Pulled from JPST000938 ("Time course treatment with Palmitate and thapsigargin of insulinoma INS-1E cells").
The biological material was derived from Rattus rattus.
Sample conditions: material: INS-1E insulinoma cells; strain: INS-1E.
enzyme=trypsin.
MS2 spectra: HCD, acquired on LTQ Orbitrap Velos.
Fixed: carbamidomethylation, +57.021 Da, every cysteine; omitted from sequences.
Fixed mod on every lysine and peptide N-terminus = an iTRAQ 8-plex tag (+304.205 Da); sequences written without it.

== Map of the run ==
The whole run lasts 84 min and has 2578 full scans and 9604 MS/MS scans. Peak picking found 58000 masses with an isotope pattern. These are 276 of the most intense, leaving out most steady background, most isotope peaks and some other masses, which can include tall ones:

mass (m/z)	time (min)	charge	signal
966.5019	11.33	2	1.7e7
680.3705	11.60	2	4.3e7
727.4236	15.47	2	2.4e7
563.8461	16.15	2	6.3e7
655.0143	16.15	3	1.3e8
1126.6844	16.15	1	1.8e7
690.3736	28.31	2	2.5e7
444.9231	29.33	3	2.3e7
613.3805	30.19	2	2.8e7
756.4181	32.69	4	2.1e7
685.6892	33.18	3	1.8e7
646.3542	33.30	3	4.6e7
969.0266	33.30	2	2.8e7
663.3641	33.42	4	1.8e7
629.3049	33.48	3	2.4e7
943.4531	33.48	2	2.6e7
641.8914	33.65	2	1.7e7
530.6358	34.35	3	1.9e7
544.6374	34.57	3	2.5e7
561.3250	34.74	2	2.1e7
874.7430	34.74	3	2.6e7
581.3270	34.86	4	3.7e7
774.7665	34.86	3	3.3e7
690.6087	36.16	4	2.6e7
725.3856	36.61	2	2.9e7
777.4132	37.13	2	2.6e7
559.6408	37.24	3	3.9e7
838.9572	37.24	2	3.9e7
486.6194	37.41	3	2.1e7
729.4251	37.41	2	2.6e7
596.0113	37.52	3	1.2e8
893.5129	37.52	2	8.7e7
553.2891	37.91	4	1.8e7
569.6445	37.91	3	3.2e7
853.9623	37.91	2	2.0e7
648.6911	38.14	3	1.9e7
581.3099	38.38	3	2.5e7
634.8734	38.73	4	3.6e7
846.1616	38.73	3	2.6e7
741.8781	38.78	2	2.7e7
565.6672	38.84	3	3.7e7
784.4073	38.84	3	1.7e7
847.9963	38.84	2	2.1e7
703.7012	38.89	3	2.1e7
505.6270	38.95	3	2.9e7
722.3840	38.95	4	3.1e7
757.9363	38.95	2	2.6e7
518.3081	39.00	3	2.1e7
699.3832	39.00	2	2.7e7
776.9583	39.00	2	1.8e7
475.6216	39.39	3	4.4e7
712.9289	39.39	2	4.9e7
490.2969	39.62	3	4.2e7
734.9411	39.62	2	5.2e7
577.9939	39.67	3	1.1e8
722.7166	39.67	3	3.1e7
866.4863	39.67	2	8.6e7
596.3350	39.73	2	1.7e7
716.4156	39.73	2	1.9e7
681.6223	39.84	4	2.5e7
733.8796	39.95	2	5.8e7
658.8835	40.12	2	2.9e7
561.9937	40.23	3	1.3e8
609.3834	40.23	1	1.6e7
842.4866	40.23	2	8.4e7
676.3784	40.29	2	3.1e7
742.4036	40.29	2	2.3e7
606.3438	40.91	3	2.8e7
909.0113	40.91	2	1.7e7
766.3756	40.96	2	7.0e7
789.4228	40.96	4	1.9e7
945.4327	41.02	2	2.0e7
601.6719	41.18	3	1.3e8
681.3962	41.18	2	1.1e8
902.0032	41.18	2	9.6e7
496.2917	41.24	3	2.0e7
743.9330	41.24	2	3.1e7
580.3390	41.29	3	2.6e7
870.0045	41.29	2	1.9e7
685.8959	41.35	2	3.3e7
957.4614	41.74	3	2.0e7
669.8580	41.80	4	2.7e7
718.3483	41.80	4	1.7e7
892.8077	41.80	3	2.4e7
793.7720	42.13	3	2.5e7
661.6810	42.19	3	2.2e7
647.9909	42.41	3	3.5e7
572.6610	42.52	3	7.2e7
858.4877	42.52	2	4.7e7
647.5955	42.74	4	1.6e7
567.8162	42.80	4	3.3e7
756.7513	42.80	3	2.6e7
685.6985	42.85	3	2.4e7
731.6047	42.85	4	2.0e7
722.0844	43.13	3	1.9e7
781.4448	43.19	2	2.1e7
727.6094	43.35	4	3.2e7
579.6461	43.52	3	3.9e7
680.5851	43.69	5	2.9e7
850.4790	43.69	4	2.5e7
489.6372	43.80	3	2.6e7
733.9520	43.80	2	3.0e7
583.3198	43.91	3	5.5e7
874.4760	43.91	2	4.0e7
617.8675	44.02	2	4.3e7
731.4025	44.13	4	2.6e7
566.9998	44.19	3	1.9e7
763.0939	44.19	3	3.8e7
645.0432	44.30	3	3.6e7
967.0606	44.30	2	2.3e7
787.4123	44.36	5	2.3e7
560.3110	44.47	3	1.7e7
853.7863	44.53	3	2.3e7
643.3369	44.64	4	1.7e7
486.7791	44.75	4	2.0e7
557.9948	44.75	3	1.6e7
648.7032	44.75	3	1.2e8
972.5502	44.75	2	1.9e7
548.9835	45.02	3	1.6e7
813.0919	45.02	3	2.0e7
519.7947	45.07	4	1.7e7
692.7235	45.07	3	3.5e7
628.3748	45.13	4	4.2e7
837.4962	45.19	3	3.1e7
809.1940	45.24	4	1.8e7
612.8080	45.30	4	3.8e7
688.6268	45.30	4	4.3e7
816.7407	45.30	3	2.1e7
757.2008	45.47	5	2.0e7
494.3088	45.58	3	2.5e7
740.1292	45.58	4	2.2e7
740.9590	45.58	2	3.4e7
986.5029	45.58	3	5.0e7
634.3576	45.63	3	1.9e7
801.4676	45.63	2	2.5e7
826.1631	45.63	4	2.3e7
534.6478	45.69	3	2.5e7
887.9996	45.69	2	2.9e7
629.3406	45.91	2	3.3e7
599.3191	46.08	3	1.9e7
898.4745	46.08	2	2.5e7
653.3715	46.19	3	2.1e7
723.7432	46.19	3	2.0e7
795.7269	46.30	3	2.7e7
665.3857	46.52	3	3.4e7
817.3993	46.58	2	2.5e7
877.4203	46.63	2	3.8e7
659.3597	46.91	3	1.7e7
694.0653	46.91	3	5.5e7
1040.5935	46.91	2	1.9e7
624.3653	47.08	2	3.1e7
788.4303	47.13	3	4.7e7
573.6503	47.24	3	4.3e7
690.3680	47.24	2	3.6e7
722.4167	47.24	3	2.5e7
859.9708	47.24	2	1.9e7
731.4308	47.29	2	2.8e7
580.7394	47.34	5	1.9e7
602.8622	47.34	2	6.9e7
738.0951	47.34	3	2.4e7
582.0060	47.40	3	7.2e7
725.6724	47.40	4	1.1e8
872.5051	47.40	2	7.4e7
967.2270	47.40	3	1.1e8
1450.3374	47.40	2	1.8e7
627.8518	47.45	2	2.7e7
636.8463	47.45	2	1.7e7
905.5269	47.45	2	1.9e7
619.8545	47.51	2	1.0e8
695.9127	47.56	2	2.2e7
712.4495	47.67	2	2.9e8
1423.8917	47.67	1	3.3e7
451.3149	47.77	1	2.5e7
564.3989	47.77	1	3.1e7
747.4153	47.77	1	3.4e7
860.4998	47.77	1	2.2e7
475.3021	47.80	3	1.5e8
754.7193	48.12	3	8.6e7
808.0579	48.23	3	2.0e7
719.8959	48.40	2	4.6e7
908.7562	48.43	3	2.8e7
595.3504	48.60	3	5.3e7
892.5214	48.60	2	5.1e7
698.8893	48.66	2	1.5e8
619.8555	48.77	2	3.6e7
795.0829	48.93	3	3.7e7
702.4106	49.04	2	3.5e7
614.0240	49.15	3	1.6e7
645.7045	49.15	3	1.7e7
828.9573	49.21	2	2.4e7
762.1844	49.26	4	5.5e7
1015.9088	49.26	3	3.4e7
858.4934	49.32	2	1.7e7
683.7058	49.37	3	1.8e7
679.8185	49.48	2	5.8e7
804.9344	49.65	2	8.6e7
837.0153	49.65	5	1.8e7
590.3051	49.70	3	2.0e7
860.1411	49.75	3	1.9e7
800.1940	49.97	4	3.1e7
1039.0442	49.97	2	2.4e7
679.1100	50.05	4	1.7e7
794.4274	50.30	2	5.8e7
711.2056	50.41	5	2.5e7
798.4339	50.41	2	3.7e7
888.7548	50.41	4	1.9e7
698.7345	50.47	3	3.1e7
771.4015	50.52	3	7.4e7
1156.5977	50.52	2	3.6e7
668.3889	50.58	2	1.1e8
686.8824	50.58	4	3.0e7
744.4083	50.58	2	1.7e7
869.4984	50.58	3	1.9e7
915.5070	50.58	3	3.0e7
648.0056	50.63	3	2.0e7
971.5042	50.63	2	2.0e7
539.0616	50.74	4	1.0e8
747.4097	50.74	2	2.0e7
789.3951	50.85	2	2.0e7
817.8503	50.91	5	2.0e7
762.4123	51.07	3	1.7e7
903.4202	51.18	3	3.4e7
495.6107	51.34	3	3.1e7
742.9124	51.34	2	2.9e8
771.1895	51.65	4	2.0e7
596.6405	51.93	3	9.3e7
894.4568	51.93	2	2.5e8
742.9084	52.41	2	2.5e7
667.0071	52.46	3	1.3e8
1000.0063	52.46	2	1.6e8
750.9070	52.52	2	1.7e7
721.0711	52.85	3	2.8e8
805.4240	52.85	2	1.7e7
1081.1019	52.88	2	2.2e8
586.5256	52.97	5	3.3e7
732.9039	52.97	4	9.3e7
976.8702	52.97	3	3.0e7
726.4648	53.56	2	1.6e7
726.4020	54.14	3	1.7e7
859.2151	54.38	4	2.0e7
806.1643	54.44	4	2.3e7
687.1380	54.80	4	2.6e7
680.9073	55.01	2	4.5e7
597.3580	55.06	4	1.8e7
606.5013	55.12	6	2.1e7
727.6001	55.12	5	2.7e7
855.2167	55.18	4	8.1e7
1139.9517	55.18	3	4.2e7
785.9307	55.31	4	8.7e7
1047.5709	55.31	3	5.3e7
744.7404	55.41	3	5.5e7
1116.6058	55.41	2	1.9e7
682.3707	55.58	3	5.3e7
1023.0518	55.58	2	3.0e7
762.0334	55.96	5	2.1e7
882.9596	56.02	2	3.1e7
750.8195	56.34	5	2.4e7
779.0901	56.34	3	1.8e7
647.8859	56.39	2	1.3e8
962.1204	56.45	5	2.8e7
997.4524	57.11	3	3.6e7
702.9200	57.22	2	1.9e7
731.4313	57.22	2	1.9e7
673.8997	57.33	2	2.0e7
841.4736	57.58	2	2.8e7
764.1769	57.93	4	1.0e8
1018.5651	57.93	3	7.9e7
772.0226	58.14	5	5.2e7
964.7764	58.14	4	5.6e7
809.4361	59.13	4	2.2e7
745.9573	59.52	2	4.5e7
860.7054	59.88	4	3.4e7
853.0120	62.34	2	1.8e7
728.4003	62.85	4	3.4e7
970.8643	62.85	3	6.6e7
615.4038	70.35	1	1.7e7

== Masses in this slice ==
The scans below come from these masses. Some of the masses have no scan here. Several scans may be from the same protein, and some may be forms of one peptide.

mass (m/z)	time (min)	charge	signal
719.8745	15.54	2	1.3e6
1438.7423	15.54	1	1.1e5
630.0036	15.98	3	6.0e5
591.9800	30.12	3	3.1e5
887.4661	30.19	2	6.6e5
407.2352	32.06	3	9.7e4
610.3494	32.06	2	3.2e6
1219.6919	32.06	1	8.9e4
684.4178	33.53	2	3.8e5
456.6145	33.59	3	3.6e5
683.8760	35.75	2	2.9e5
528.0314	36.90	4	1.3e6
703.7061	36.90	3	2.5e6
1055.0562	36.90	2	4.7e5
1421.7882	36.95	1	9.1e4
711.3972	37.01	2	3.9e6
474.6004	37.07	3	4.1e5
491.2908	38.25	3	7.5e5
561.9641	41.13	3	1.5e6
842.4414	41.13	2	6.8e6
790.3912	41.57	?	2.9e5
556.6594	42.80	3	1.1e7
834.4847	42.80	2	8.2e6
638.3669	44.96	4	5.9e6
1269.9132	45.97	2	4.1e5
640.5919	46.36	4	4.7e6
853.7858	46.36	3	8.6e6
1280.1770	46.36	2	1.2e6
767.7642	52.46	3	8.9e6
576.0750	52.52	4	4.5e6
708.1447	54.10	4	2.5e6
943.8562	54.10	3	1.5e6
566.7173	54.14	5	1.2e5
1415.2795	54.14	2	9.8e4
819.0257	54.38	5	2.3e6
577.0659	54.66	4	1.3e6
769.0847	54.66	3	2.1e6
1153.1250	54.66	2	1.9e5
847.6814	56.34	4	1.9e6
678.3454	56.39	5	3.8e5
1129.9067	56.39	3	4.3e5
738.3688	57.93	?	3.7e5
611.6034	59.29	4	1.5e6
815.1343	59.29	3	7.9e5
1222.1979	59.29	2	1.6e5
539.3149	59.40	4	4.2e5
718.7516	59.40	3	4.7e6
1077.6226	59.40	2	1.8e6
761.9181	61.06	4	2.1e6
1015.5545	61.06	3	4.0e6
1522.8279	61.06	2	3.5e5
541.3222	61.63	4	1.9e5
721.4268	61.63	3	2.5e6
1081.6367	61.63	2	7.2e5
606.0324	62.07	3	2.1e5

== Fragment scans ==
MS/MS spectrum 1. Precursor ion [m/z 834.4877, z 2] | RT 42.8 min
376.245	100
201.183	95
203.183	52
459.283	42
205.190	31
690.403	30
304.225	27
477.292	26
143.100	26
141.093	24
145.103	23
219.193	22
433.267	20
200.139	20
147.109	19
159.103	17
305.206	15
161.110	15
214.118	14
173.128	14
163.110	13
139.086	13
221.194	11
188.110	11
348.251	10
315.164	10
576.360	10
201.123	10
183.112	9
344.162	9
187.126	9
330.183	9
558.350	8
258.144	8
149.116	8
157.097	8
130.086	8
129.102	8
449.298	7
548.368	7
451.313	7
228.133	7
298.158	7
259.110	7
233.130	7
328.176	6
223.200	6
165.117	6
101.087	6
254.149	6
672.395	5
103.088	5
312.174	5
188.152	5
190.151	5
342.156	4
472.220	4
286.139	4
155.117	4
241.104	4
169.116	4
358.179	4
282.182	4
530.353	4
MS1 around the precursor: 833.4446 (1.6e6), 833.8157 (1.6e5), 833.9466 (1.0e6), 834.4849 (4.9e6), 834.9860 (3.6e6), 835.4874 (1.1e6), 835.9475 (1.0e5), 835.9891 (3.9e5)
Explained peaks: {"286.139": "internal-LGD", "305.206": "whole tag", "315.164": "internal-TVN", "348.251": "a1+", "376.245": "b1+", "449.298": "a2+", "451.313": "y1+", "459.283": "b2-H2O+", "477.292": "b2+", "548.368": "a3+", "558.350": "b3-H2O+", "576.360": "b3+", "672.395": "b4-H2O+", "690.403": "b4+"}
Assignment: ATVNLLGDEK
Est. probability: 99%

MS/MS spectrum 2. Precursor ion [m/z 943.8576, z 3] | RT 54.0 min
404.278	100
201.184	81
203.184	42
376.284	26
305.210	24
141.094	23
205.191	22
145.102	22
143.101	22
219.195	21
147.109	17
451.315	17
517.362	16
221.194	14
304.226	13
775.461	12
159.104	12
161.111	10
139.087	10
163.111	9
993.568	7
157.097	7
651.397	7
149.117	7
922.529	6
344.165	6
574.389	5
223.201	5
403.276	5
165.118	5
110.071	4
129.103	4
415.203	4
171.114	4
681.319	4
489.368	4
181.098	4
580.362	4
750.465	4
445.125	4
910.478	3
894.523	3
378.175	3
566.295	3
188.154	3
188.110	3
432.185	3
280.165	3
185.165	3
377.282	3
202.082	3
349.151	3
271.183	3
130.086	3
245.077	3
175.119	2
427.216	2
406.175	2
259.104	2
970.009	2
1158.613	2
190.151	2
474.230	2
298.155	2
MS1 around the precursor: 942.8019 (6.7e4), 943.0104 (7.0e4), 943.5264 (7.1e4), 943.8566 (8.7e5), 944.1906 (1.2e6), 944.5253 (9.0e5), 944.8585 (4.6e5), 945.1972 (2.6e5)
Explained peaks: {"259.104": "internal-GSN", "305.210": "whole tag", "349.151": "internal-SNF", "376.284": "a1+", "377.282": "a1+ isotope", "404.278": "b1+", "406.175": "internal-GSNF", "427.216": "internal-PTVE", "451.315": "y1+", "489.368": "a2+", "517.362": "b2+", "574.389": "b3+", "580.362": "y2+", "651.397": "y3+", "750.465": "y4+", "775.461": "b5+", "894.523": "a6+", "910.478": "b14++", "922.529": "b6+", "993.568": "b7+"}
Assignment: VIGSNFAPTVERDEFLVAEK
Est. probability: 99%

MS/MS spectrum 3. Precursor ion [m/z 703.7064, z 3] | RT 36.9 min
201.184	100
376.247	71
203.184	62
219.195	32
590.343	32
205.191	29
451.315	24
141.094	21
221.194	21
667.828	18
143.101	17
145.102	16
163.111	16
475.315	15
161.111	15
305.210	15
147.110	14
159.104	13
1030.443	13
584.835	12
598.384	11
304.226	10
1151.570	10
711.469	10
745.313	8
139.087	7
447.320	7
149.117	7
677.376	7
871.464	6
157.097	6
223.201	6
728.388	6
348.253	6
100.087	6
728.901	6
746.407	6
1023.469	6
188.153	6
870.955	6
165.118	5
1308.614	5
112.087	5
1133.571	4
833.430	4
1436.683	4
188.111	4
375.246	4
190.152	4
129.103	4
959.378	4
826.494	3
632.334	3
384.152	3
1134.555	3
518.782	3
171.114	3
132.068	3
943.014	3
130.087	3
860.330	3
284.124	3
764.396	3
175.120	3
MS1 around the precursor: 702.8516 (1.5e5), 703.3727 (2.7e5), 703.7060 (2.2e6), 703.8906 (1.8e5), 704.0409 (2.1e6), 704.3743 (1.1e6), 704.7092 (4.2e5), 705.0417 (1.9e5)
Explained peaks: {"112.087": "immonium R-NH3", "305.210": "whole tag", "348.253": "a1+", "376.247": "b1+", "447.320": "a2+", "451.315": "y1+", "475.315": "b2+", "590.343": "b3+", "598.384": "y2+", "677.376": "b4+", "711.469": "y3+", "826.494": "y4+", "833.430": "b6-H2O+"}
Assignment: AVDSSSM(+15.99)REDLFK
Est. probability: 99%

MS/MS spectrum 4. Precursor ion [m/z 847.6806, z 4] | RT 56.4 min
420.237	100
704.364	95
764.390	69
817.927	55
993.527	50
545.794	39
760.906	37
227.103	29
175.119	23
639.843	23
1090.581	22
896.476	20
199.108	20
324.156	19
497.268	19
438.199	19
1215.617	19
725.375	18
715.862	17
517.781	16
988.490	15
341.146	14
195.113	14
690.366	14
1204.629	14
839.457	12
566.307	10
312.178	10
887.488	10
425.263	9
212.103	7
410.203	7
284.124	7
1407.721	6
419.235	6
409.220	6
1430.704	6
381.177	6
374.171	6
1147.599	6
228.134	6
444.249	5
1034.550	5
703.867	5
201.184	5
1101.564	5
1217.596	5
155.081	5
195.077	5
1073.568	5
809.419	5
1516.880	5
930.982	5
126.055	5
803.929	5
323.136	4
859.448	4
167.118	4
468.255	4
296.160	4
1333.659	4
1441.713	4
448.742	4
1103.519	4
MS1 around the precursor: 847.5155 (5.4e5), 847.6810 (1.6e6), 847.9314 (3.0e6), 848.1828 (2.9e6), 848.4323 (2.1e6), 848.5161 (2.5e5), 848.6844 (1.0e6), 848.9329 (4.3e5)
Explained peaks: {"155.081": "internal-GP", "167.118": "internal-PP-CO", "175.119": "y1+", "195.113": "internal-PP", "199.108": "internal-PE-CO", "212.103": "internal-NP", "227.103": "internal-PE", "228.134": "internal-LN", "284.124": "internal-PEG", "312.178": "y2+", "323.136": "internal-NPE-H2O", "324.156": "internal-PEP", "341.146": "internal-NPE", "374.171": "internal-PFE", "381.177": "internal-PPEG", "420.237": "b1+", "425.263": "y3+", "438.199": "internal-NPEP", "444.249": "b5++", "448.742": "y7++", "468.255": "internal-PVRD", "497.268": "y8++", "517.781": "b6++", "545.794": "y9++", "566.307": "b7++", "639.843": "b8++", "704.364": "b9++", "715.862": "y13++", "725.375": "y5-NH3+", "760.906": "b10++", "764.390": "y14++", "809.419": "b11-NH3++", "817.927": "b11++", "839.457": "y6+", "887.488": "b5+", "896.476": "y7+", "930.982": "b13++", "993.527": "y8+", "1034.550": "b6+", "1090.581": "y9+", "1147.599": "y10+", "1204.629": "y11+", "1333.659": "y12+", "1407.721": "b9+", "1430.704": "y13+"}
Assignment: DPVRDFPFELNPEPPEGGPPGPW(+31.99)VLHR
Est. probability: 85%
Other possibilities: none of these (15%)

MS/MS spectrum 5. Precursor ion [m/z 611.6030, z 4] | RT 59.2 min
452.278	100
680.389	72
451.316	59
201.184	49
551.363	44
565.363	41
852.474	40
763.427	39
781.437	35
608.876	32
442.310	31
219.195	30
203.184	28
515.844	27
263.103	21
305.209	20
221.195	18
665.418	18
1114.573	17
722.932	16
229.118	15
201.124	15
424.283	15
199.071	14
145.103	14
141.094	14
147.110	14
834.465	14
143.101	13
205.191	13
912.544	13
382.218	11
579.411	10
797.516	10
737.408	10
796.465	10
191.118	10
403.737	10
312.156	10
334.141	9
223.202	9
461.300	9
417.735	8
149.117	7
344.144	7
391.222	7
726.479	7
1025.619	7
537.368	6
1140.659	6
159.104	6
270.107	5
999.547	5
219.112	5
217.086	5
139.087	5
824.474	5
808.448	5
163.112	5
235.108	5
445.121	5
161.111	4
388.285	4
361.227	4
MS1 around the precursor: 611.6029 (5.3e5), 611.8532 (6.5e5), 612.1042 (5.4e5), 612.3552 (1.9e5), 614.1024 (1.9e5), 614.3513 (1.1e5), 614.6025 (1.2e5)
Explained peaks: {"191.118": "internal-AF-CO", "201.124": "internal-LD-CO", "219.112": "internal-AF", "229.118": "internal-LD", "235.108": "internal-FD-CO", "263.103": "internal-FD", "305.209": "whole tag", "334.141": "internal-AFD", "344.144": "internal-DLD", "424.283": "a1+", "442.310": "y2++", "451.316": "y1+", "452.278": "b1+", "515.844": "y3++", "537.368": "a2+", "551.363": "y4++", "565.363": "b2+", "608.876": "y5++", "665.418": "y6++", "680.389": "b3+", "722.932": "y7++", "763.427": "b4-H2O+", "781.437": "b4+", "796.465": "y8++", "824.474": "a5+", "834.465": "b5-H2O+", "852.474": "b5+", "999.547": "b6+", "1114.573": "b7+"}
Assignment: FLDTAFDLDAFKK
Est. probability: 99%

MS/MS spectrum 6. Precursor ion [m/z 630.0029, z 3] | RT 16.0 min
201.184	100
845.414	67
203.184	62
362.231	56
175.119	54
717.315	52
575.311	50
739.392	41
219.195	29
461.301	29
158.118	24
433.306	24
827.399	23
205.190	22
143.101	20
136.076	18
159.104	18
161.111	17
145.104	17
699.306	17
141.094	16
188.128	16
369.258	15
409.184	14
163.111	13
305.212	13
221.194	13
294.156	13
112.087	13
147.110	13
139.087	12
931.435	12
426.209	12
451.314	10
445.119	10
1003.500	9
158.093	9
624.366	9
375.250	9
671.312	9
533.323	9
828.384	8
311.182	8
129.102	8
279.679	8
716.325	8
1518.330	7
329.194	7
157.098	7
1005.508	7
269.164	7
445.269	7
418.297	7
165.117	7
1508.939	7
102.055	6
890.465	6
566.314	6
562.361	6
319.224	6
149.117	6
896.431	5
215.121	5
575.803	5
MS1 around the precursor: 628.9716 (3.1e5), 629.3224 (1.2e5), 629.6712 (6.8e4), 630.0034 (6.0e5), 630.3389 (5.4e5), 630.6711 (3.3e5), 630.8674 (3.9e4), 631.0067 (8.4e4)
Explained peaks: no assignments
Assignment: no reliable match

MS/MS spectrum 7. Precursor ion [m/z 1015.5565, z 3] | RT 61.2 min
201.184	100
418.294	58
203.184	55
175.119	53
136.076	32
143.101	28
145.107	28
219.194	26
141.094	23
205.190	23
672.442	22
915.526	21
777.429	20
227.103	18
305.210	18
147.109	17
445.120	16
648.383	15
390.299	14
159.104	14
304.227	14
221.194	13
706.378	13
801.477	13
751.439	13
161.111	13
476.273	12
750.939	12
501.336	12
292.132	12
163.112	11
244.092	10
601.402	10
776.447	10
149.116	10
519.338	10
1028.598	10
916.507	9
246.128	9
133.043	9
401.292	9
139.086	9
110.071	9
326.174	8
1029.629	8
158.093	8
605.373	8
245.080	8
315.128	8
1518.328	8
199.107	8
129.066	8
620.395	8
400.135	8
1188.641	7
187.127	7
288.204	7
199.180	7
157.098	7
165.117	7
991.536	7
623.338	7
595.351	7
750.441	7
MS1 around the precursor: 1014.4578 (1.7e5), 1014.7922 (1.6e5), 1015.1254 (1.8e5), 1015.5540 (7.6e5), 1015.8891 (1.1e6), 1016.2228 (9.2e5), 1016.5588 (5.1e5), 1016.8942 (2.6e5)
Explained peaks: {"133.043": "immonium C(cam)", "136.076": "immonium Y", "158.093": "y1-NH3+", "175.119": "y1+", "288.204": "y2+", "305.210": "whole tag", "315.128": "internal-NEA", "390.299": "a1+", "401.292": "y3+", "418.294": "b1+", "501.336": "b2-H2O+", "519.338": "b2+", "601.402": "y5+", "605.373": "b5++", "620.395": "a3+", "648.383": "b3+", "672.442": "y6+", "750.939": "b7++", "751.439": "b7++ isotope", "777.429": "b4+", "801.477": "y7+", "915.526": "y8+", "1028.598": "y9+", "1188.641": "y10+"}
Assignment: LTEEKYQVEQCINEASIIIR
Est. probability: 99%

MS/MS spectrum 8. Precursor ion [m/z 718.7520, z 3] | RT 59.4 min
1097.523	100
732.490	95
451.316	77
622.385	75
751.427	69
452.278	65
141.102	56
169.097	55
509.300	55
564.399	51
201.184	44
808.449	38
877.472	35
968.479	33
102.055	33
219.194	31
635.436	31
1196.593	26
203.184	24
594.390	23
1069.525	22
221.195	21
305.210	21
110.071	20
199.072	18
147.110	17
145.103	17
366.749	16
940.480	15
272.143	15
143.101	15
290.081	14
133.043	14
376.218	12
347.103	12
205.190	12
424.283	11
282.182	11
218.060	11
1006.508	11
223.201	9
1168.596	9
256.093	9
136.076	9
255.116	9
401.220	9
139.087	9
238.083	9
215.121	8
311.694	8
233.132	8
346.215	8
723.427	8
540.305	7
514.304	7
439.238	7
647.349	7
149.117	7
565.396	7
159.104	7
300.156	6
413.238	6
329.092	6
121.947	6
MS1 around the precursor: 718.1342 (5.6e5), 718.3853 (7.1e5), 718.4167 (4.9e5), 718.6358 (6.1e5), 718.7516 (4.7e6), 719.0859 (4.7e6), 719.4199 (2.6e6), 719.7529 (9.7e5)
Explained peaks: {"102.055": "immonium E", "133.043": "immonium C(cam)", "141.102": "internal-PA-CO", "169.097": "internal-PA", "218.060": "internal-GC", "282.182": "internal-IPA", "290.081": "internal-CE", "300.156": "internal-GLE", "305.210": "whole tag", "329.092": "internal-EGC-H2O", "347.103": "internal-EGC", "366.749": "y4++", "424.283": "a1+", "451.316": "y1+", "452.278": "b1+", "509.300": "b2+", "564.399": "y2+", "565.396": "y2+ isotope", "594.390": "a3+", "622.385": "b3+", "635.436": "y3+", "723.427": "a4+", "732.490": "y4+", "751.427": "b4+", "808.449": "b5+", "940.480": "a6+", "968.479": "b6+", "1069.525": "a7+", "1097.523": "b7+", "1168.596": "a8+", "1196.593": "b8+"}
Assignment: FGLEGCEVLIPALK
Est. probability: 99%

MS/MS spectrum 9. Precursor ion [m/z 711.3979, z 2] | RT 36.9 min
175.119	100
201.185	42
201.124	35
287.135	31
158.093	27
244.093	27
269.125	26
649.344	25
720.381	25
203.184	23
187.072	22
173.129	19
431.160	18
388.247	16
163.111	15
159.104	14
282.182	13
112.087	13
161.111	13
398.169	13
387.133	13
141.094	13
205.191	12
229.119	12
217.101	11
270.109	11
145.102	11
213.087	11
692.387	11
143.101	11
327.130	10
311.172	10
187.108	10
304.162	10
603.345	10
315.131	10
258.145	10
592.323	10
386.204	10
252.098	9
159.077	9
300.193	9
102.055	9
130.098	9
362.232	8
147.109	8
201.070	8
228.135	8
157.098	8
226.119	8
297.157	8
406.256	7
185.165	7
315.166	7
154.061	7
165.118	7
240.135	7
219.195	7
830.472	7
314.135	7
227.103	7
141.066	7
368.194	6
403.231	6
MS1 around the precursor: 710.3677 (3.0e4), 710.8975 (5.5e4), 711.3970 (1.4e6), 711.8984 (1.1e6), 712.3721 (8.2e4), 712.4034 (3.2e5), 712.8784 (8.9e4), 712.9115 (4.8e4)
Explained peaks: {"102.055": "immonium E", "112.087": "immonium R-NH3", "158.093": "y1-NH3+", "175.119": "y1+", "228.135": "internal-GAV", "240.135": "internal-AVS-H2O", "244.093": "internal-GEG", "258.145": "internal-AVS", "282.182": "internal-VSL-H2O", "287.135": "y2-NH3+", "300.193": "internal-VSL", "304.162": "y2+", "315.131": "internal-GEGA", "315.166": "internal-GAVS", "386.204": "y3-NH3+", "403.231": "y3+", "406.256": "b1+", "592.323": "b3+", "603.345": "y5+", "649.344": "b4+", "692.387": "a5+", "720.381": "b5+", "830.472": "y8+"}
Assignment: TGEGAVSLVER
Est. probability: 99%

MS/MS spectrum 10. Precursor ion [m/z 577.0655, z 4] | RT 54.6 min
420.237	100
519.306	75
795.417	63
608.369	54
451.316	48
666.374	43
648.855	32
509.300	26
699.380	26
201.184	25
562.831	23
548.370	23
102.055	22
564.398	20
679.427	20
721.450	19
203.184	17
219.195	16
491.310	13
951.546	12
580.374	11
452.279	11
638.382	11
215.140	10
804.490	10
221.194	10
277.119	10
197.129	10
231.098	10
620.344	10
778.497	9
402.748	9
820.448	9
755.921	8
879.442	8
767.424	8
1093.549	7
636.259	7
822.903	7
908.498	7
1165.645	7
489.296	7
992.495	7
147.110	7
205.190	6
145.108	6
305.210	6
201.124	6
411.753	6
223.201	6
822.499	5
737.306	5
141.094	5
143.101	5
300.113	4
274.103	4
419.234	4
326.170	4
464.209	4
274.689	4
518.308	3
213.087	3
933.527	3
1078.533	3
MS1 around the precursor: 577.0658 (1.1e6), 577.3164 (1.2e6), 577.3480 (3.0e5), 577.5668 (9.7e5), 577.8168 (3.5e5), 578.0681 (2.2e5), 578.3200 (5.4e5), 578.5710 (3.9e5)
Explained peaks: {"102.055": "immonium E", "197.129": "internal-LT-H2O", "215.140": "internal-LT", "274.103": "internal-TGD", "274.689": "y2++", "277.119": "internal-FE", "305.210": "whole tag", "420.237": "b1+", "451.316": "y1+", "464.209": "internal-FCR", "489.296": "y5++", "491.310": "a2+", "519.306": "b2+", "548.370": "y2+", "562.831": "y6++", "620.344": "y7++", "638.382": "a3+", "648.855": "y8++", "666.374": "b3+", "699.380": "y9++", "755.921": "y10++", "767.424": "a4+", "795.417": "b4+", "820.448": "y11++", "822.903": "b11++", "879.442": "b12++", "908.498": "b5+"}
Assignment: DVFELTGDFCRLPK
Est. probability: 99%

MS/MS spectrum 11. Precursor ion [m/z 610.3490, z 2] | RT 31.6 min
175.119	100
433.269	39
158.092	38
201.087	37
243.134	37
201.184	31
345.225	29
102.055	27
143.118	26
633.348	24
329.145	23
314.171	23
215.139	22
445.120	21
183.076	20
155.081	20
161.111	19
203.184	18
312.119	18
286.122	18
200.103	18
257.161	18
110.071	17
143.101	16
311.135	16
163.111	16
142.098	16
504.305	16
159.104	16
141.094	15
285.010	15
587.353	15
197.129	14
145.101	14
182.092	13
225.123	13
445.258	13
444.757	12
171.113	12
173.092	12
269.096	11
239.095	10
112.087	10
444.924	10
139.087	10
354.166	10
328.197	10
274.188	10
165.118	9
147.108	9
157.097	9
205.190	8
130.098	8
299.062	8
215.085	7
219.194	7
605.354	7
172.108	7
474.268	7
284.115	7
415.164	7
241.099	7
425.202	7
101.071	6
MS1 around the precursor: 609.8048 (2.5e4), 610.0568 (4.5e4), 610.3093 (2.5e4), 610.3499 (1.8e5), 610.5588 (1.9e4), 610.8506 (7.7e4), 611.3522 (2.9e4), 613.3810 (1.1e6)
Explained peaks: {"101.071": "immonium Q", "102.055": "immonium E", "112.087": "immonium R-NH3", "158.092": "y1-NH3+", "175.119": "y1+", "257.161": "y2-NH3+", "274.188": "y2+", "314.171": "internal-AEL", "328.197": "y3-NH3+", "345.225": "y3+", "433.269": "b1+", "474.268": "y4+", "504.305": "b2+", "587.353": "y5+", "605.354": "a3+", "633.348": "b3+"}
Assignment: QAELEAVR
Est. probability: 99%

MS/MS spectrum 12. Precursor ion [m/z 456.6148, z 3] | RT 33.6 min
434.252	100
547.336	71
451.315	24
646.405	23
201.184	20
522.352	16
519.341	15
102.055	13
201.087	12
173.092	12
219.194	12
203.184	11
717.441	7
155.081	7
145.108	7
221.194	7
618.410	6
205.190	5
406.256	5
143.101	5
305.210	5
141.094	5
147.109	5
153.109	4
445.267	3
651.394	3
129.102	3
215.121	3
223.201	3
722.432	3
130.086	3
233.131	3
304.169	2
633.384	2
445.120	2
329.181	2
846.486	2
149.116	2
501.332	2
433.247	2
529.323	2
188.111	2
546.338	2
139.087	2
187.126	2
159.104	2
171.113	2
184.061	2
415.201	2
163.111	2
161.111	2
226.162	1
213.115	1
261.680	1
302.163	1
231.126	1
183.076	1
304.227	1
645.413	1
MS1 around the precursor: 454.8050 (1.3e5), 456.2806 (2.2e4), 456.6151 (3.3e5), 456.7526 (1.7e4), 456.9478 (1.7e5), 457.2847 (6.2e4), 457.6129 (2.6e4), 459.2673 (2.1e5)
Explained peaks: {"102.055": "immonium E", "171.113": "internal-VA", "173.092": "internal-AE-CO", "183.076": "internal-AE-H2O", "201.087": "internal-AE", "226.162": "y1++", "261.680": "y2++", "305.210": "whole tag", "406.256": "a1+", "434.252": "b1+", "451.315": "y1+", "519.341": "a2+", "522.352": "y2+", "529.323": "b2-H2O+", "547.336": "b2+", "618.410": "a3+", "633.384": "y3-H2O+", "646.405": "b3+", "651.394": "y3+", "717.441": "b4+", "722.432": "y4+", "846.486": "b5+"}
Assignment: ELVAEAK
Est. probability: 99%

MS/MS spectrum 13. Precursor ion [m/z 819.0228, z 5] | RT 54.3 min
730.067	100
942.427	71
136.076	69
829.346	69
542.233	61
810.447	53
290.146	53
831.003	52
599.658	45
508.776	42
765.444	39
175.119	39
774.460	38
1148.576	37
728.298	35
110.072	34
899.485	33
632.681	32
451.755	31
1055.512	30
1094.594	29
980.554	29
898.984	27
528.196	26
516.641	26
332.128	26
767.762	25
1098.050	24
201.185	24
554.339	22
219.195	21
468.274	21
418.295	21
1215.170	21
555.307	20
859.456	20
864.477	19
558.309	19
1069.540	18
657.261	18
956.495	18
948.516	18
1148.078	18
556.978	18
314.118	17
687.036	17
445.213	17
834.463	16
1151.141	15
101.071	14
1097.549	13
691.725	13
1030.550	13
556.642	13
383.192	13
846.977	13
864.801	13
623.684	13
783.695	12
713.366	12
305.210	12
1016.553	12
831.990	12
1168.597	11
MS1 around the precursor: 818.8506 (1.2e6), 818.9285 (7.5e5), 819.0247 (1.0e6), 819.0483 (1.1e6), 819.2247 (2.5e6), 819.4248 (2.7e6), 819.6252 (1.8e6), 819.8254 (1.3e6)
Explained peaks: {"101.071": "immonium Q", "110.072": "immonium H", "136.076": "immonium Y", "175.119": "y1+", "290.146": "y2+", "305.210": "whole tag", "314.118": "internal-PSM(+15.99)-H2O", "332.128": "internal-PSM(+15.99)", "445.213": "internal-PSM(+15.99)L", "451.755": "b5++", "468.274": "b1+", "508.776": "b6++", "516.641": "b8+++", "528.196": "internal-PEADD", "542.233": "y4+", "554.339": "b9+++", "555.307": "b2+", "558.309": "b7++", "657.261": "y5+", "691.725": "b13+++", "728.298": "y6+", "730.067": "b14+++", "765.444": "b4+", "767.762": "b15+++", "774.460": "b8++", "810.447": "b16+++", "829.346": "y7+", "831.003": "b9++", "864.801": "b17+++", "942.427": "y8+", "1016.553": "b6+", "1055.512": "y9+", "1094.594": "b14++", "1151.141": "b15++", "1168.597": "y10+", "1215.170": "b16++"}
Assignment: YSPLHNVKLPEADDIQYPSM(+15.99)LLLTADHDDR
Est. probability: 99%

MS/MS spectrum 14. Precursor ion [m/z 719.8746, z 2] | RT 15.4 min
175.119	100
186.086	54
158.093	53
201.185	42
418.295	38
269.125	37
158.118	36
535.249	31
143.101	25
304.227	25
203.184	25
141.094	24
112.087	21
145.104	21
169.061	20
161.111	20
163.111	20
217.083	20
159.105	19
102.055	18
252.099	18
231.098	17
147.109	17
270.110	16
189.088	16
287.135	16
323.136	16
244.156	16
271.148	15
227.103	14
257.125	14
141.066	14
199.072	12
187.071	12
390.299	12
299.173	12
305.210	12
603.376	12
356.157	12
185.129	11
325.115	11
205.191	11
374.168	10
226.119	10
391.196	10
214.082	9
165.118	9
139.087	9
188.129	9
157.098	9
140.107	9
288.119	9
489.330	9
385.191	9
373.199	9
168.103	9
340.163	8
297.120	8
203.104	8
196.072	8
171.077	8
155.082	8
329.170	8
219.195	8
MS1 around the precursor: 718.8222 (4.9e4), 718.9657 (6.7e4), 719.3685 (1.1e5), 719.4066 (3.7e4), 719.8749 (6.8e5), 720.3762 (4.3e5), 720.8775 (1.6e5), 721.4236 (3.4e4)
Explained peaks: {"102.055": "immonium E", "112.087": "immonium R-NH3", "158.093": "y1-NH3+", "175.119": "y1+", "257.125": "internal-ANA", "270.110": "internal-TEG-H2O", "287.135": "y2-NH3+", "288.119": "internal-TEG", "305.210": "whole tag", "374.168": "y3-NH3+", "390.299": "a1+", "391.196": "y3+", "418.295": "b1+", "489.330": "b2+", "535.249": "y5+", "603.376": "b3+"}
Assignment: IANATEGSSER
Est. probability: 99%

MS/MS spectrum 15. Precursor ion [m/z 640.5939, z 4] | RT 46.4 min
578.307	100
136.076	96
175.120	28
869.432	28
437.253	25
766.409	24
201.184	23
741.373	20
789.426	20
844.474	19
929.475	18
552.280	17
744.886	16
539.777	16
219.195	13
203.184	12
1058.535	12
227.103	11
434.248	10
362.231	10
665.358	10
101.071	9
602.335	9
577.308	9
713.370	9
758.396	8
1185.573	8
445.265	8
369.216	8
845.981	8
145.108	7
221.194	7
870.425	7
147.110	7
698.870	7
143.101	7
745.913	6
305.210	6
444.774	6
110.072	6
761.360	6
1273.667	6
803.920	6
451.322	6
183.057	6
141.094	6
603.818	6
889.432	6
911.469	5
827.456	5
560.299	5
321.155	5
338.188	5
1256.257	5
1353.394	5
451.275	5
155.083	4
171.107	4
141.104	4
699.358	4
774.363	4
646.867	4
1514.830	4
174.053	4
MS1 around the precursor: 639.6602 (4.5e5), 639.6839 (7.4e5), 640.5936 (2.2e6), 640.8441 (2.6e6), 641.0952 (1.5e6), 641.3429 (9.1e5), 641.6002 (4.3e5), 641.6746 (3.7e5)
Explained peaks: {"101.071": "immonium Q", "136.076": "immonium Y", "175.120": "y1+", "305.210": "whole tag", "321.155": "y2-NH3+", "338.188": "y2+", "362.231": "b1+", "437.253": "y3+", "445.265": "b2-H2O+", "552.280": "y4+", "560.299": "b3-H2O+", "578.307": "b3+", "665.358": "y5+", "713.370": "a4+", "741.373": "b4+", "745.913": "y9++", "766.409": "y6+", "789.426": "y10++", "845.981": "y11++", "869.432": "b5+", "870.425": "b5+ isotope", "911.469": "y7-H2O+", "929.475": "y7+", "1058.535": "y8+"}
Assignment: GTDYQLSKEYTLDVYR
Est. probability: 99%

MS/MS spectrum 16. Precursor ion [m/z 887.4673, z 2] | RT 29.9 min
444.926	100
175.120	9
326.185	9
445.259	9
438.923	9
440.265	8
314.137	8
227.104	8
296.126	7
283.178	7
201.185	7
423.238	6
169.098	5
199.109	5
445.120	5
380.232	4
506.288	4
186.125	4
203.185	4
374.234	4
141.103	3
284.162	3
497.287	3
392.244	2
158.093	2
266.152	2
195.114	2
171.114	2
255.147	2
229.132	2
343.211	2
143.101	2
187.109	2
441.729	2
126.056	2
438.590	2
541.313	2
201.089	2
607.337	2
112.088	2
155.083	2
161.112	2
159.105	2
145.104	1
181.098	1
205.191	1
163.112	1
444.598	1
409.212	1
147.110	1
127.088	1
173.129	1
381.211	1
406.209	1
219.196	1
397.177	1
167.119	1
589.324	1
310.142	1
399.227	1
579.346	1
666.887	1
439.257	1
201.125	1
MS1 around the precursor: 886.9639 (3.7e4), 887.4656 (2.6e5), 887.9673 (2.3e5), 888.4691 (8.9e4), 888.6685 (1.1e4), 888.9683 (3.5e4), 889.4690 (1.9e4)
Explained peaks: {"112.088": "immonium R-NH3", "158.093": "y1-NH3+", "175.120": "y1+", "229.132": "y2-NH3+", "326.185": "y3-NH3+", "343.211": "y3+", "392.244": "b1+", "423.238": "y4-NH3+", "440.265": "y4+", "506.288": "b2+", "541.313": "y5+", "579.346": "a3+", "589.324": "b3-H2O+", "607.337": "b3+"}
Assignment: SNTPESIAETPPAR
Est. probability: 99%

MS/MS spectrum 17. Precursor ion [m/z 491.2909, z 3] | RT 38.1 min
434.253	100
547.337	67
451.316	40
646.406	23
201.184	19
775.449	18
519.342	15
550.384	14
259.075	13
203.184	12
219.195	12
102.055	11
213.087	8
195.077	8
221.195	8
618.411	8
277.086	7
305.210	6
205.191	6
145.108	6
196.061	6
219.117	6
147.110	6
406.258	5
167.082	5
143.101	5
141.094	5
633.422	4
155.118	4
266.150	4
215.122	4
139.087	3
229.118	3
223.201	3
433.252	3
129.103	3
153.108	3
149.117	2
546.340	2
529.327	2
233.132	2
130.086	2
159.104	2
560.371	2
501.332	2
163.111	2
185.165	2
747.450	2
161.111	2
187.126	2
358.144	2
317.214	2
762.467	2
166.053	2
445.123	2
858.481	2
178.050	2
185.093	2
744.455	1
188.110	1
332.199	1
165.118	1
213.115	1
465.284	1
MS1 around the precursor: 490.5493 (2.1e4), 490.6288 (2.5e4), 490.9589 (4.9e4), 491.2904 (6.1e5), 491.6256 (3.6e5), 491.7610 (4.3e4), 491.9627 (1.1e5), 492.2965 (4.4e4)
Explained peaks: {"102.055": "immonium E", "229.118": "internal-VE", "259.075": "internal-EM(+15.99)-H2O", "277.086": "internal-EM(+15.99)", "305.210": "whole tag", "406.258": "a1+", "434.253": "b1+", "451.316": "y1+", "519.342": "a2+", "529.327": "b2-H2O+", "547.337": "b2+", "550.384": "y2+", "618.411": "a3+", "633.422": "y3-CH4SO+", "646.406": "b3+", "747.450": "a4+", "762.467": "y4-CH4SO+", "775.449": "b4+", "858.481": "b5-CH4SO+"}
Assignment: ELVEM(+15.99)VK
Est. probability: 99%

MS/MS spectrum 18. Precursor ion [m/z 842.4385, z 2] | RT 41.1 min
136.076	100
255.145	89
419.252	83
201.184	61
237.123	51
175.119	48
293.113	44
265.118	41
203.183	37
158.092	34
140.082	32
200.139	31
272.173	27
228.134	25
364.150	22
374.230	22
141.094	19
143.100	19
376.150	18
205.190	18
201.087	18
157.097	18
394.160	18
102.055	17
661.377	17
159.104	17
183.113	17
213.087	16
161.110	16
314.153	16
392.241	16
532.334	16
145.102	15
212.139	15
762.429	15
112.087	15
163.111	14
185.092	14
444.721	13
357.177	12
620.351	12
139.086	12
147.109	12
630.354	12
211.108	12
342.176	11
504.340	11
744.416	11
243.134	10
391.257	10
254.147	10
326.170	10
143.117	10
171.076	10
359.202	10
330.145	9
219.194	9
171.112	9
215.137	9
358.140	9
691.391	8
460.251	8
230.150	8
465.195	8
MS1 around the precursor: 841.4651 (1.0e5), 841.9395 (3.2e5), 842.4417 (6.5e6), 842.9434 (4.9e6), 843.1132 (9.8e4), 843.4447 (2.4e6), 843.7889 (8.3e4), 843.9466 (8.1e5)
Explained peaks: {"102.055": "immonium E", "112.087": "immonium R-NH3", "136.076": "immonium Y", "158.092": "y1-NH3+", "175.119": "y1+", "255.145": "y2-NH3+", "272.173": "y2+", "342.176": "y3-NH3+", "359.202": "y3+", "364.150": "internal-YEA", "376.150": "internal-ETY-H2O", "391.257": "a1+", "394.160": "internal-ETY", "419.252": "b1+", "460.251": "y4+", "465.195": "internal-TYEA", "504.340": "a2+", "532.334": "b2+", "630.354": "y6+", "661.377": "b3+", "744.416": "b4-H2O+", "762.429": "b4+"}
Assignment: NLETYEAVTSPR
Est. probability: 90%

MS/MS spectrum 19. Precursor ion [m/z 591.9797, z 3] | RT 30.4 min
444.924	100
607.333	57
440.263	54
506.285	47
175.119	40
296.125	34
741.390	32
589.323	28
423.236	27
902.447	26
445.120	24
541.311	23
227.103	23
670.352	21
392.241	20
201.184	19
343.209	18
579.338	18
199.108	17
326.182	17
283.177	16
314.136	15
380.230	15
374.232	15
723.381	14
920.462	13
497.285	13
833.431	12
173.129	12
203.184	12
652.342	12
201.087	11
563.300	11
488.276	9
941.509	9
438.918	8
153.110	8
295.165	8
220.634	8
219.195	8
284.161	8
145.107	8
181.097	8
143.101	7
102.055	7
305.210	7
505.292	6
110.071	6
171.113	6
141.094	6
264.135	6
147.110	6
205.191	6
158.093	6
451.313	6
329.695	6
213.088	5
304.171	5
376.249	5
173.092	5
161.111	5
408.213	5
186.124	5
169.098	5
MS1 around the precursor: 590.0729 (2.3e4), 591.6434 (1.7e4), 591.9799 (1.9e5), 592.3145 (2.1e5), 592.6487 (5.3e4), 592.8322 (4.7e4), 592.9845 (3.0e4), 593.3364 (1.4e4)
Same neutral mass as scan 16, in a different charge state and at about the same time. Shared peaks include scan 16's b1+, b2+, b3+, y1+, y3+, y4+ and y5+.
Explained peaks: {"102.055": "immonium E", "158.093": "y1-NH3+", "169.098": "internal-PA", "171.113": "internal-TP-CO", "173.092": "internal-AE-CO", "175.119": "y1+", "181.097": "internal-TP-H2O", "199.108": "internal-TP", "201.087": "internal-AE", "220.634": "y4++", "227.103": "internal-PE", "296.125": "internal-PES-H2O", "305.210": "whole tag", "314.136": "internal-PES", "326.182": "y3-NH3+", "343.209": "y3+", "392.241": "b1+", "423.236": "y4-NH3+", "440.263": "y4+", "488.276": "b2-H2O+", "506.285": "b2+", "541.311": "y5+", "579.338": "a3+", "589.323": "b3-H2O+", "607.333": "b3+", "652.342": "y6-H2O+", "670.352": "y6+", "723.381": "y7-H2O+", "741.390": "y7+", "833.431": "b5+", "902.447": "b6-H2O+", "920.462": "b6+", "941.509": "y9+"}
Assignment: SNTPESIAETPPAR
Est. probability: 99%

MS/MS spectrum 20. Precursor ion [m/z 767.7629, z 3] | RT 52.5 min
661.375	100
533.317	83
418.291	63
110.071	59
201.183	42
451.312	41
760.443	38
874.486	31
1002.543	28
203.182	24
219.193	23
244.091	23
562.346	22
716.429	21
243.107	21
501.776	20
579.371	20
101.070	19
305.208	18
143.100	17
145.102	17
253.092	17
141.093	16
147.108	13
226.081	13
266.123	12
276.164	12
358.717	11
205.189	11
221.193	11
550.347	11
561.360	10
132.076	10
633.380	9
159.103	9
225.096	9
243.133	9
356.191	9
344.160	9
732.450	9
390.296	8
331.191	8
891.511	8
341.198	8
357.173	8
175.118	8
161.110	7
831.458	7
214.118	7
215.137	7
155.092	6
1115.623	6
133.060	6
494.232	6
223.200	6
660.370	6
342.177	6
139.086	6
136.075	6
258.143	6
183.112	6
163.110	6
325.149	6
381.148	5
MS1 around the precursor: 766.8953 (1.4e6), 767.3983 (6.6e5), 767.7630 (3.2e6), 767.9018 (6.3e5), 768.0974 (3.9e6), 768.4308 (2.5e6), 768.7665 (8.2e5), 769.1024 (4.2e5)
Explained peaks: {"101.070": "immonium Q", "110.071": "immonium H", "214.118": "internal-VN", "215.137": "internal-LE-CO", "225.096": "internal-DH-CO", "243.107": "internal-NQ", "243.133": "internal-LE", "244.091": "internal-DQ", "253.092": "internal-DH", "266.123": "internal-HQ", "305.208": "whole tag", "342.177": "internal-QVN", "356.191": "internal-NQL", "358.717": "y3++", "381.148": "internal-DHQ", "390.296": "a1+", "418.291": "b1+", "451.312": "y1+", "494.232": "internal-LDHQ", "533.317": "b2+", "561.360": "y2-H2O+", "562.346": "y2-NH3+", "579.371": "y2+", "633.380": "a3+", "661.375": "b3+", "716.429": "y3+", "732.450": "a4+", "760.443": "b4+", "831.458": "y4+", "874.486": "b5+", "1002.543": "b6+", "1115.623": "b7+"}
Assignment: IDQVNQLLELDHQK
Est. probability: 90%

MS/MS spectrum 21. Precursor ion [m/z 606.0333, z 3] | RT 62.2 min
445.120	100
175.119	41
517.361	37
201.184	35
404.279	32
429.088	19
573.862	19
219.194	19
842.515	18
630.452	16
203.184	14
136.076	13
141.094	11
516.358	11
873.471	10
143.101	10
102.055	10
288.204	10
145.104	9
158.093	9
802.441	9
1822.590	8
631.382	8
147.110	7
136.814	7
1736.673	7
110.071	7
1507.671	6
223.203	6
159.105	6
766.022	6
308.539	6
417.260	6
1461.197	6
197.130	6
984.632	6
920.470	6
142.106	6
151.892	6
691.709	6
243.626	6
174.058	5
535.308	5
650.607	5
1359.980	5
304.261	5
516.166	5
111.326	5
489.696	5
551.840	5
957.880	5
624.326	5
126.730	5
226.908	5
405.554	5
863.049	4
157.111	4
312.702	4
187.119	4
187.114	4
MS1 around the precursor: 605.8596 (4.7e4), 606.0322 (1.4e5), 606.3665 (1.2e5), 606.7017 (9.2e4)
Explained peaks: {"102.055": "immonium E", "157.111": "y1-H2O+", "158.093": "y1-NH3+", "175.119": "y1+", "288.204": "y2+", "404.279": "b1+", "417.260": "y3+", "517.361": "b2+", "630.452": "b3+", "802.441": "y7+", "873.471": "y8+"}
Assignment: VLILEAASGQIELR
Est. probability: 99%

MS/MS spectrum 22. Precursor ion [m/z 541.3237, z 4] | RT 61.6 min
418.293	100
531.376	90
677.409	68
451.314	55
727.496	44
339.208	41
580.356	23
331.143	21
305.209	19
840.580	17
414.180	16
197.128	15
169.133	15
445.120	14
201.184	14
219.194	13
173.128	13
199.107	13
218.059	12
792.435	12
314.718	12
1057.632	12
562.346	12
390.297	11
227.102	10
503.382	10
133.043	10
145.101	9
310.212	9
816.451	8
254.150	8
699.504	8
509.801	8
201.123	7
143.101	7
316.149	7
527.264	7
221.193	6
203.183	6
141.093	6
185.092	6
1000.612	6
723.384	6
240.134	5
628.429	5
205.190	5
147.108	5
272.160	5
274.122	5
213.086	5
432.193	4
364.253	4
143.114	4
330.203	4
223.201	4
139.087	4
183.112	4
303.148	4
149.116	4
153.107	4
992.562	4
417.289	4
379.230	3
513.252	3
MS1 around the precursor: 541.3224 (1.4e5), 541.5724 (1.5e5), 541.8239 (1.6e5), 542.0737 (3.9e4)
Explained peaks: {"133.043": "immonium C(cam)", "169.133": "internal-PV-CO", "173.128": "internal-TV-CO", "183.112": "internal-TV-H2O", "185.092": "internal-DP-CO", "197.128": "internal-PV", "199.107": "internal-PE-CO", "201.123": "internal-TV", "213.086": "internal-DP", "218.059": "internal-CG", "227.102": "internal-PE", "254.150": "internal-GLT-H2O", "272.160": "internal-GLT", "274.122": "internal-LC", "305.209": "whole tag", "310.212": "internal-LPV", "316.149": "internal-TVD", "330.203": "y3-H2O++", "331.143": "internal-LCG", "339.208": "y3++", "390.297": "a1+", "418.293": "b1+", "432.193": "internal-CGLT", "451.314": "y1+", "503.382": "a2+", "527.264": "internal-PVLCG", "531.376": "b2+", "562.346": "y2-H2O+", "580.356": "y2+", "628.429": "b3+", "677.409": "y3+", "699.504": "a4+", "727.496": "b4+", "792.435": "y4+", "816.451": "y12++", "840.580": "b5+", "1000.612": "b6+", "1057.632": "b7+"}
Assignment: ILPVLCGLTVDPEK
Est. probability: 99%

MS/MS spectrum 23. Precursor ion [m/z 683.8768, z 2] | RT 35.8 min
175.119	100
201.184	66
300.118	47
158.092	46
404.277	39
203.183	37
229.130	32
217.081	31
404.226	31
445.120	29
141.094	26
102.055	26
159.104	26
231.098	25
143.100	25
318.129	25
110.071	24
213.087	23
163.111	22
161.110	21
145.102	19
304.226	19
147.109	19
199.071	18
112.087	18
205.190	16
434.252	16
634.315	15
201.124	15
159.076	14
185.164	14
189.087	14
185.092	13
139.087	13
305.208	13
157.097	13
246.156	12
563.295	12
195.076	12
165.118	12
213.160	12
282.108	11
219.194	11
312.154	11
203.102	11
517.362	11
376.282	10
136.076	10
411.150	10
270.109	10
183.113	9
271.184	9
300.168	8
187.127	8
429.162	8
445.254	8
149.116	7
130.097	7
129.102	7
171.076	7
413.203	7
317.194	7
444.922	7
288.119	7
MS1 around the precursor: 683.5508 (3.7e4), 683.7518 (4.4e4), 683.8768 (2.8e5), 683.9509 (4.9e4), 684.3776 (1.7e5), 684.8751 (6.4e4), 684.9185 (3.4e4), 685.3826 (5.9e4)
Explained peaks: {"102.055": "immonium E", "112.087": "immonium R-NH3", "158.092": "y1-NH3+", "175.119": "y1+", "229.130": "y2-NH3+", "246.156": "y2+", "270.109": "internal-ESA-H2O", "288.119": "internal-ESA", "300.118": "internal-SET-H2O", "300.168": "y3-NH3+", "305.208": "whole tag", "317.194": "y3+", "318.129": "internal-SET", "376.282": "a1+", "404.226": "y4+", "404.277": "b1+", "517.362": "b2+", "634.315": "y6+"}
Assignment: VLSETESAAR
Est. probability: 99%

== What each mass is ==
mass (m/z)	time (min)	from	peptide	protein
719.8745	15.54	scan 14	IANATEGSSER	a variant or close relative of Pcbp2
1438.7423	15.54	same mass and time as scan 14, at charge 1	IANATEGSSER	a variant or close relative of Pcbp2
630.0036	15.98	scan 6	unknown	-
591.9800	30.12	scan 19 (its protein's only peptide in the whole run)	SNTPESIAETPPAR	Irs2 (rests on one peptide)
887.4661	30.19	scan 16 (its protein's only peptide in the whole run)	SNTPESIAETPPAR	Irs2 (rests on one peptide)
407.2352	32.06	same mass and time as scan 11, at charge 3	QAELEAVR	Dnajc2
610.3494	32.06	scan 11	QAELEAVR	Dnajc2
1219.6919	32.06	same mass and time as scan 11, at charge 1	QAELEAVR	Dnajc2
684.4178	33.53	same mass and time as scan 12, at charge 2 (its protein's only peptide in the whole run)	ELVAEAK	Stk10 (rests on one peptide)
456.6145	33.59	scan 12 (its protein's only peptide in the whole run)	ELVAEAK	Stk10 (rests on one peptide)
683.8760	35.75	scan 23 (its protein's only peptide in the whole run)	VLSETESAAR	Rlf (rests on one peptide)
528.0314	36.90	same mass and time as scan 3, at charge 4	AVDSSSM(+15.99)REDLFK	Tcerg1
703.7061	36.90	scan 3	AVDSSSM(+15.99)REDLFK	Tcerg1
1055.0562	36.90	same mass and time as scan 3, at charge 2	AVDSSSM(+15.99)REDLFK	Tcerg1
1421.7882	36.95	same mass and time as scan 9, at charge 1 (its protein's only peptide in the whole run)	TGEGAVSLVER	Anapc5 (rests on one peptide)
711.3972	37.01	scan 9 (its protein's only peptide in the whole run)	TGEGAVSLVER	Anapc5 (rests on one peptide)
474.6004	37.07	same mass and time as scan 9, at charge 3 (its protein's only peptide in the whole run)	TGEGAVSLVER	Anapc5 (rests on one peptide)
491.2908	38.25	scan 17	ELVEM(+15.99)VK	Dnajc2
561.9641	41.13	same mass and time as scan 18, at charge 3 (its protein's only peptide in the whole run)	NLETYEAVTSPR	Pgghg (rests on one peptide)
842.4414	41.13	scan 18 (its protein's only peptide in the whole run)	NLETYEAVTSPR	Pgghg (rests on one peptide)
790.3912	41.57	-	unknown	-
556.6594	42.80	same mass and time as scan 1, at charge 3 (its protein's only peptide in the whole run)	ATVNLLGDEK	Reep5 (rests on one peptide)
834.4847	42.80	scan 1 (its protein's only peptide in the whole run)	ATVNLLGDEK	Reep5 (rests on one peptide)
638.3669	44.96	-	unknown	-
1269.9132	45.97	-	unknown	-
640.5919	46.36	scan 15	GTDYQLSKEYTLDVYR	Yars1
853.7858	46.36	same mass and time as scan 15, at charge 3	GTDYQLSKEYTLDVYR	Yars1
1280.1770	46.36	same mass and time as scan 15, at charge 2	GTDYQLSKEYTLDVYR	Yars1
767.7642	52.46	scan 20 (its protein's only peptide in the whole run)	IDQVNQLLELDHQK	Cops2 (rests on one peptide)
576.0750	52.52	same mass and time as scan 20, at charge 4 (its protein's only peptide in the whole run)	IDQVNQLLELDHQK	Cops2 (rests on one peptide)
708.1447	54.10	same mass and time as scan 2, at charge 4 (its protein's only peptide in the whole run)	VIGSNFAPTVERDEFLVAEK	Tubgcp3 (rests on one peptide)
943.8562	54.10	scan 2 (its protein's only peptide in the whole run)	VIGSNFAPTVERDEFLVAEK	Tubgcp3 (rests on one peptide)
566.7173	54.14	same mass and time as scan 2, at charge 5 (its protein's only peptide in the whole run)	VIGSNFAPTVERDEFLVAEK	Tubgcp3 (rests on one peptide)
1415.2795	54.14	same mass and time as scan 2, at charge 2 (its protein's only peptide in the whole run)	VIGSNFAPTVERDEFLVAEK	Tubgcp3 (rests on one peptide)
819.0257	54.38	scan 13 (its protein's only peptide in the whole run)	YSPLHNVKLPEADDIQYPSM(+15.99)LLLTADHDDR	Prep (rests on one peptide)
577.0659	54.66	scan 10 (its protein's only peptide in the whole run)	DVFELTGDFCRLPK	Cxxc1 (rests on one peptide)
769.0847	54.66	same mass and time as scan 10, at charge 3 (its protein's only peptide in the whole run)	DVFELTGDFCRLPK	Cxxc1 (rests on one peptide)
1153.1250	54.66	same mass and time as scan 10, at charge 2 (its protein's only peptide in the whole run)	DVFELTGDFCRLPK	Cxxc1 (rests on one peptide)
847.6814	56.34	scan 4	DPVRDFPFELNPEPPEGGPPGPW(+31.99)VLHR	Scyl1
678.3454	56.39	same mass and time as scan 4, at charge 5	DPVRDFPFELNPEPPEGGPPGPW(+31.99)VLHR	Scyl1
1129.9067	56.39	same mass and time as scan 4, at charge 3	DPVRDFPFELNPEPPEGGPPGPW(+31.99)VLHR	Scyl1
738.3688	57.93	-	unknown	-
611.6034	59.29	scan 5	FLDTAFDLDAFKK	Ogdh
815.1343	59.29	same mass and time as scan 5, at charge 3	FLDTAFDLDAFKK	Ogdh
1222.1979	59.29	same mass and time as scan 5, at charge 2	FLDTAFDLDAFKK	Ogdh
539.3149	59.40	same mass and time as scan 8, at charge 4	FGLEGCEVLIPALK	Ogdh
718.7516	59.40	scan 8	FGLEGCEVLIPALK	Ogdh
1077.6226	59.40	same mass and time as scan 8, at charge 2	FGLEGCEVLIPALK	Ogdh
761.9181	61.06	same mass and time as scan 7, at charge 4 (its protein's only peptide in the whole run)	LTEEKYQVEQCINEASIIIR	Strbp (rests on one peptide)
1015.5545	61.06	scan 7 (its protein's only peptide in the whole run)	LTEEKYQVEQCINEASIIIR	Strbp (rests on one peptide)
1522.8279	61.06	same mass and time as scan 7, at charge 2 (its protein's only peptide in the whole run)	LTEEKYQVEQCINEASIIIR	Strbp (rests on one peptide)
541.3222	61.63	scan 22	ILPVLCGLTVDPEK	Scyl1
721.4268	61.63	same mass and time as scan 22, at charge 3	ILPVLCGLTVDPEK	Scyl1
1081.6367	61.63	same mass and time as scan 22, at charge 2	ILPVLCGLTVDPEK	Scyl1
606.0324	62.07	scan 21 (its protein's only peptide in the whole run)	VLILEAASGQIELR	Endog (rests on one peptide)

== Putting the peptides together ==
- Scans 4 and 22: 2 peptides of N-terminal kinase-like protein (Scyl1, Q5M9F8, Rattus norvegicus). These scans cover residues 7-33 and 507-520 of its 807 residues.
- Scans 5 and 8: 2 peptides of 2-oxoglutarate dehydrogenase complex component E1 (Ogdh, Q5XI78, Rattus norvegicus). These scans cover residues 278-291 and 1009-1021 of its 1023 residues.
- Scans 11 and 17: 2 peptides of DnaJ homolog subfamily C member 2 (Dnajc2, Q7TQ20, Rattus norvegicus). These scans cover residues 314-321 and 598-604 of its 621 residues.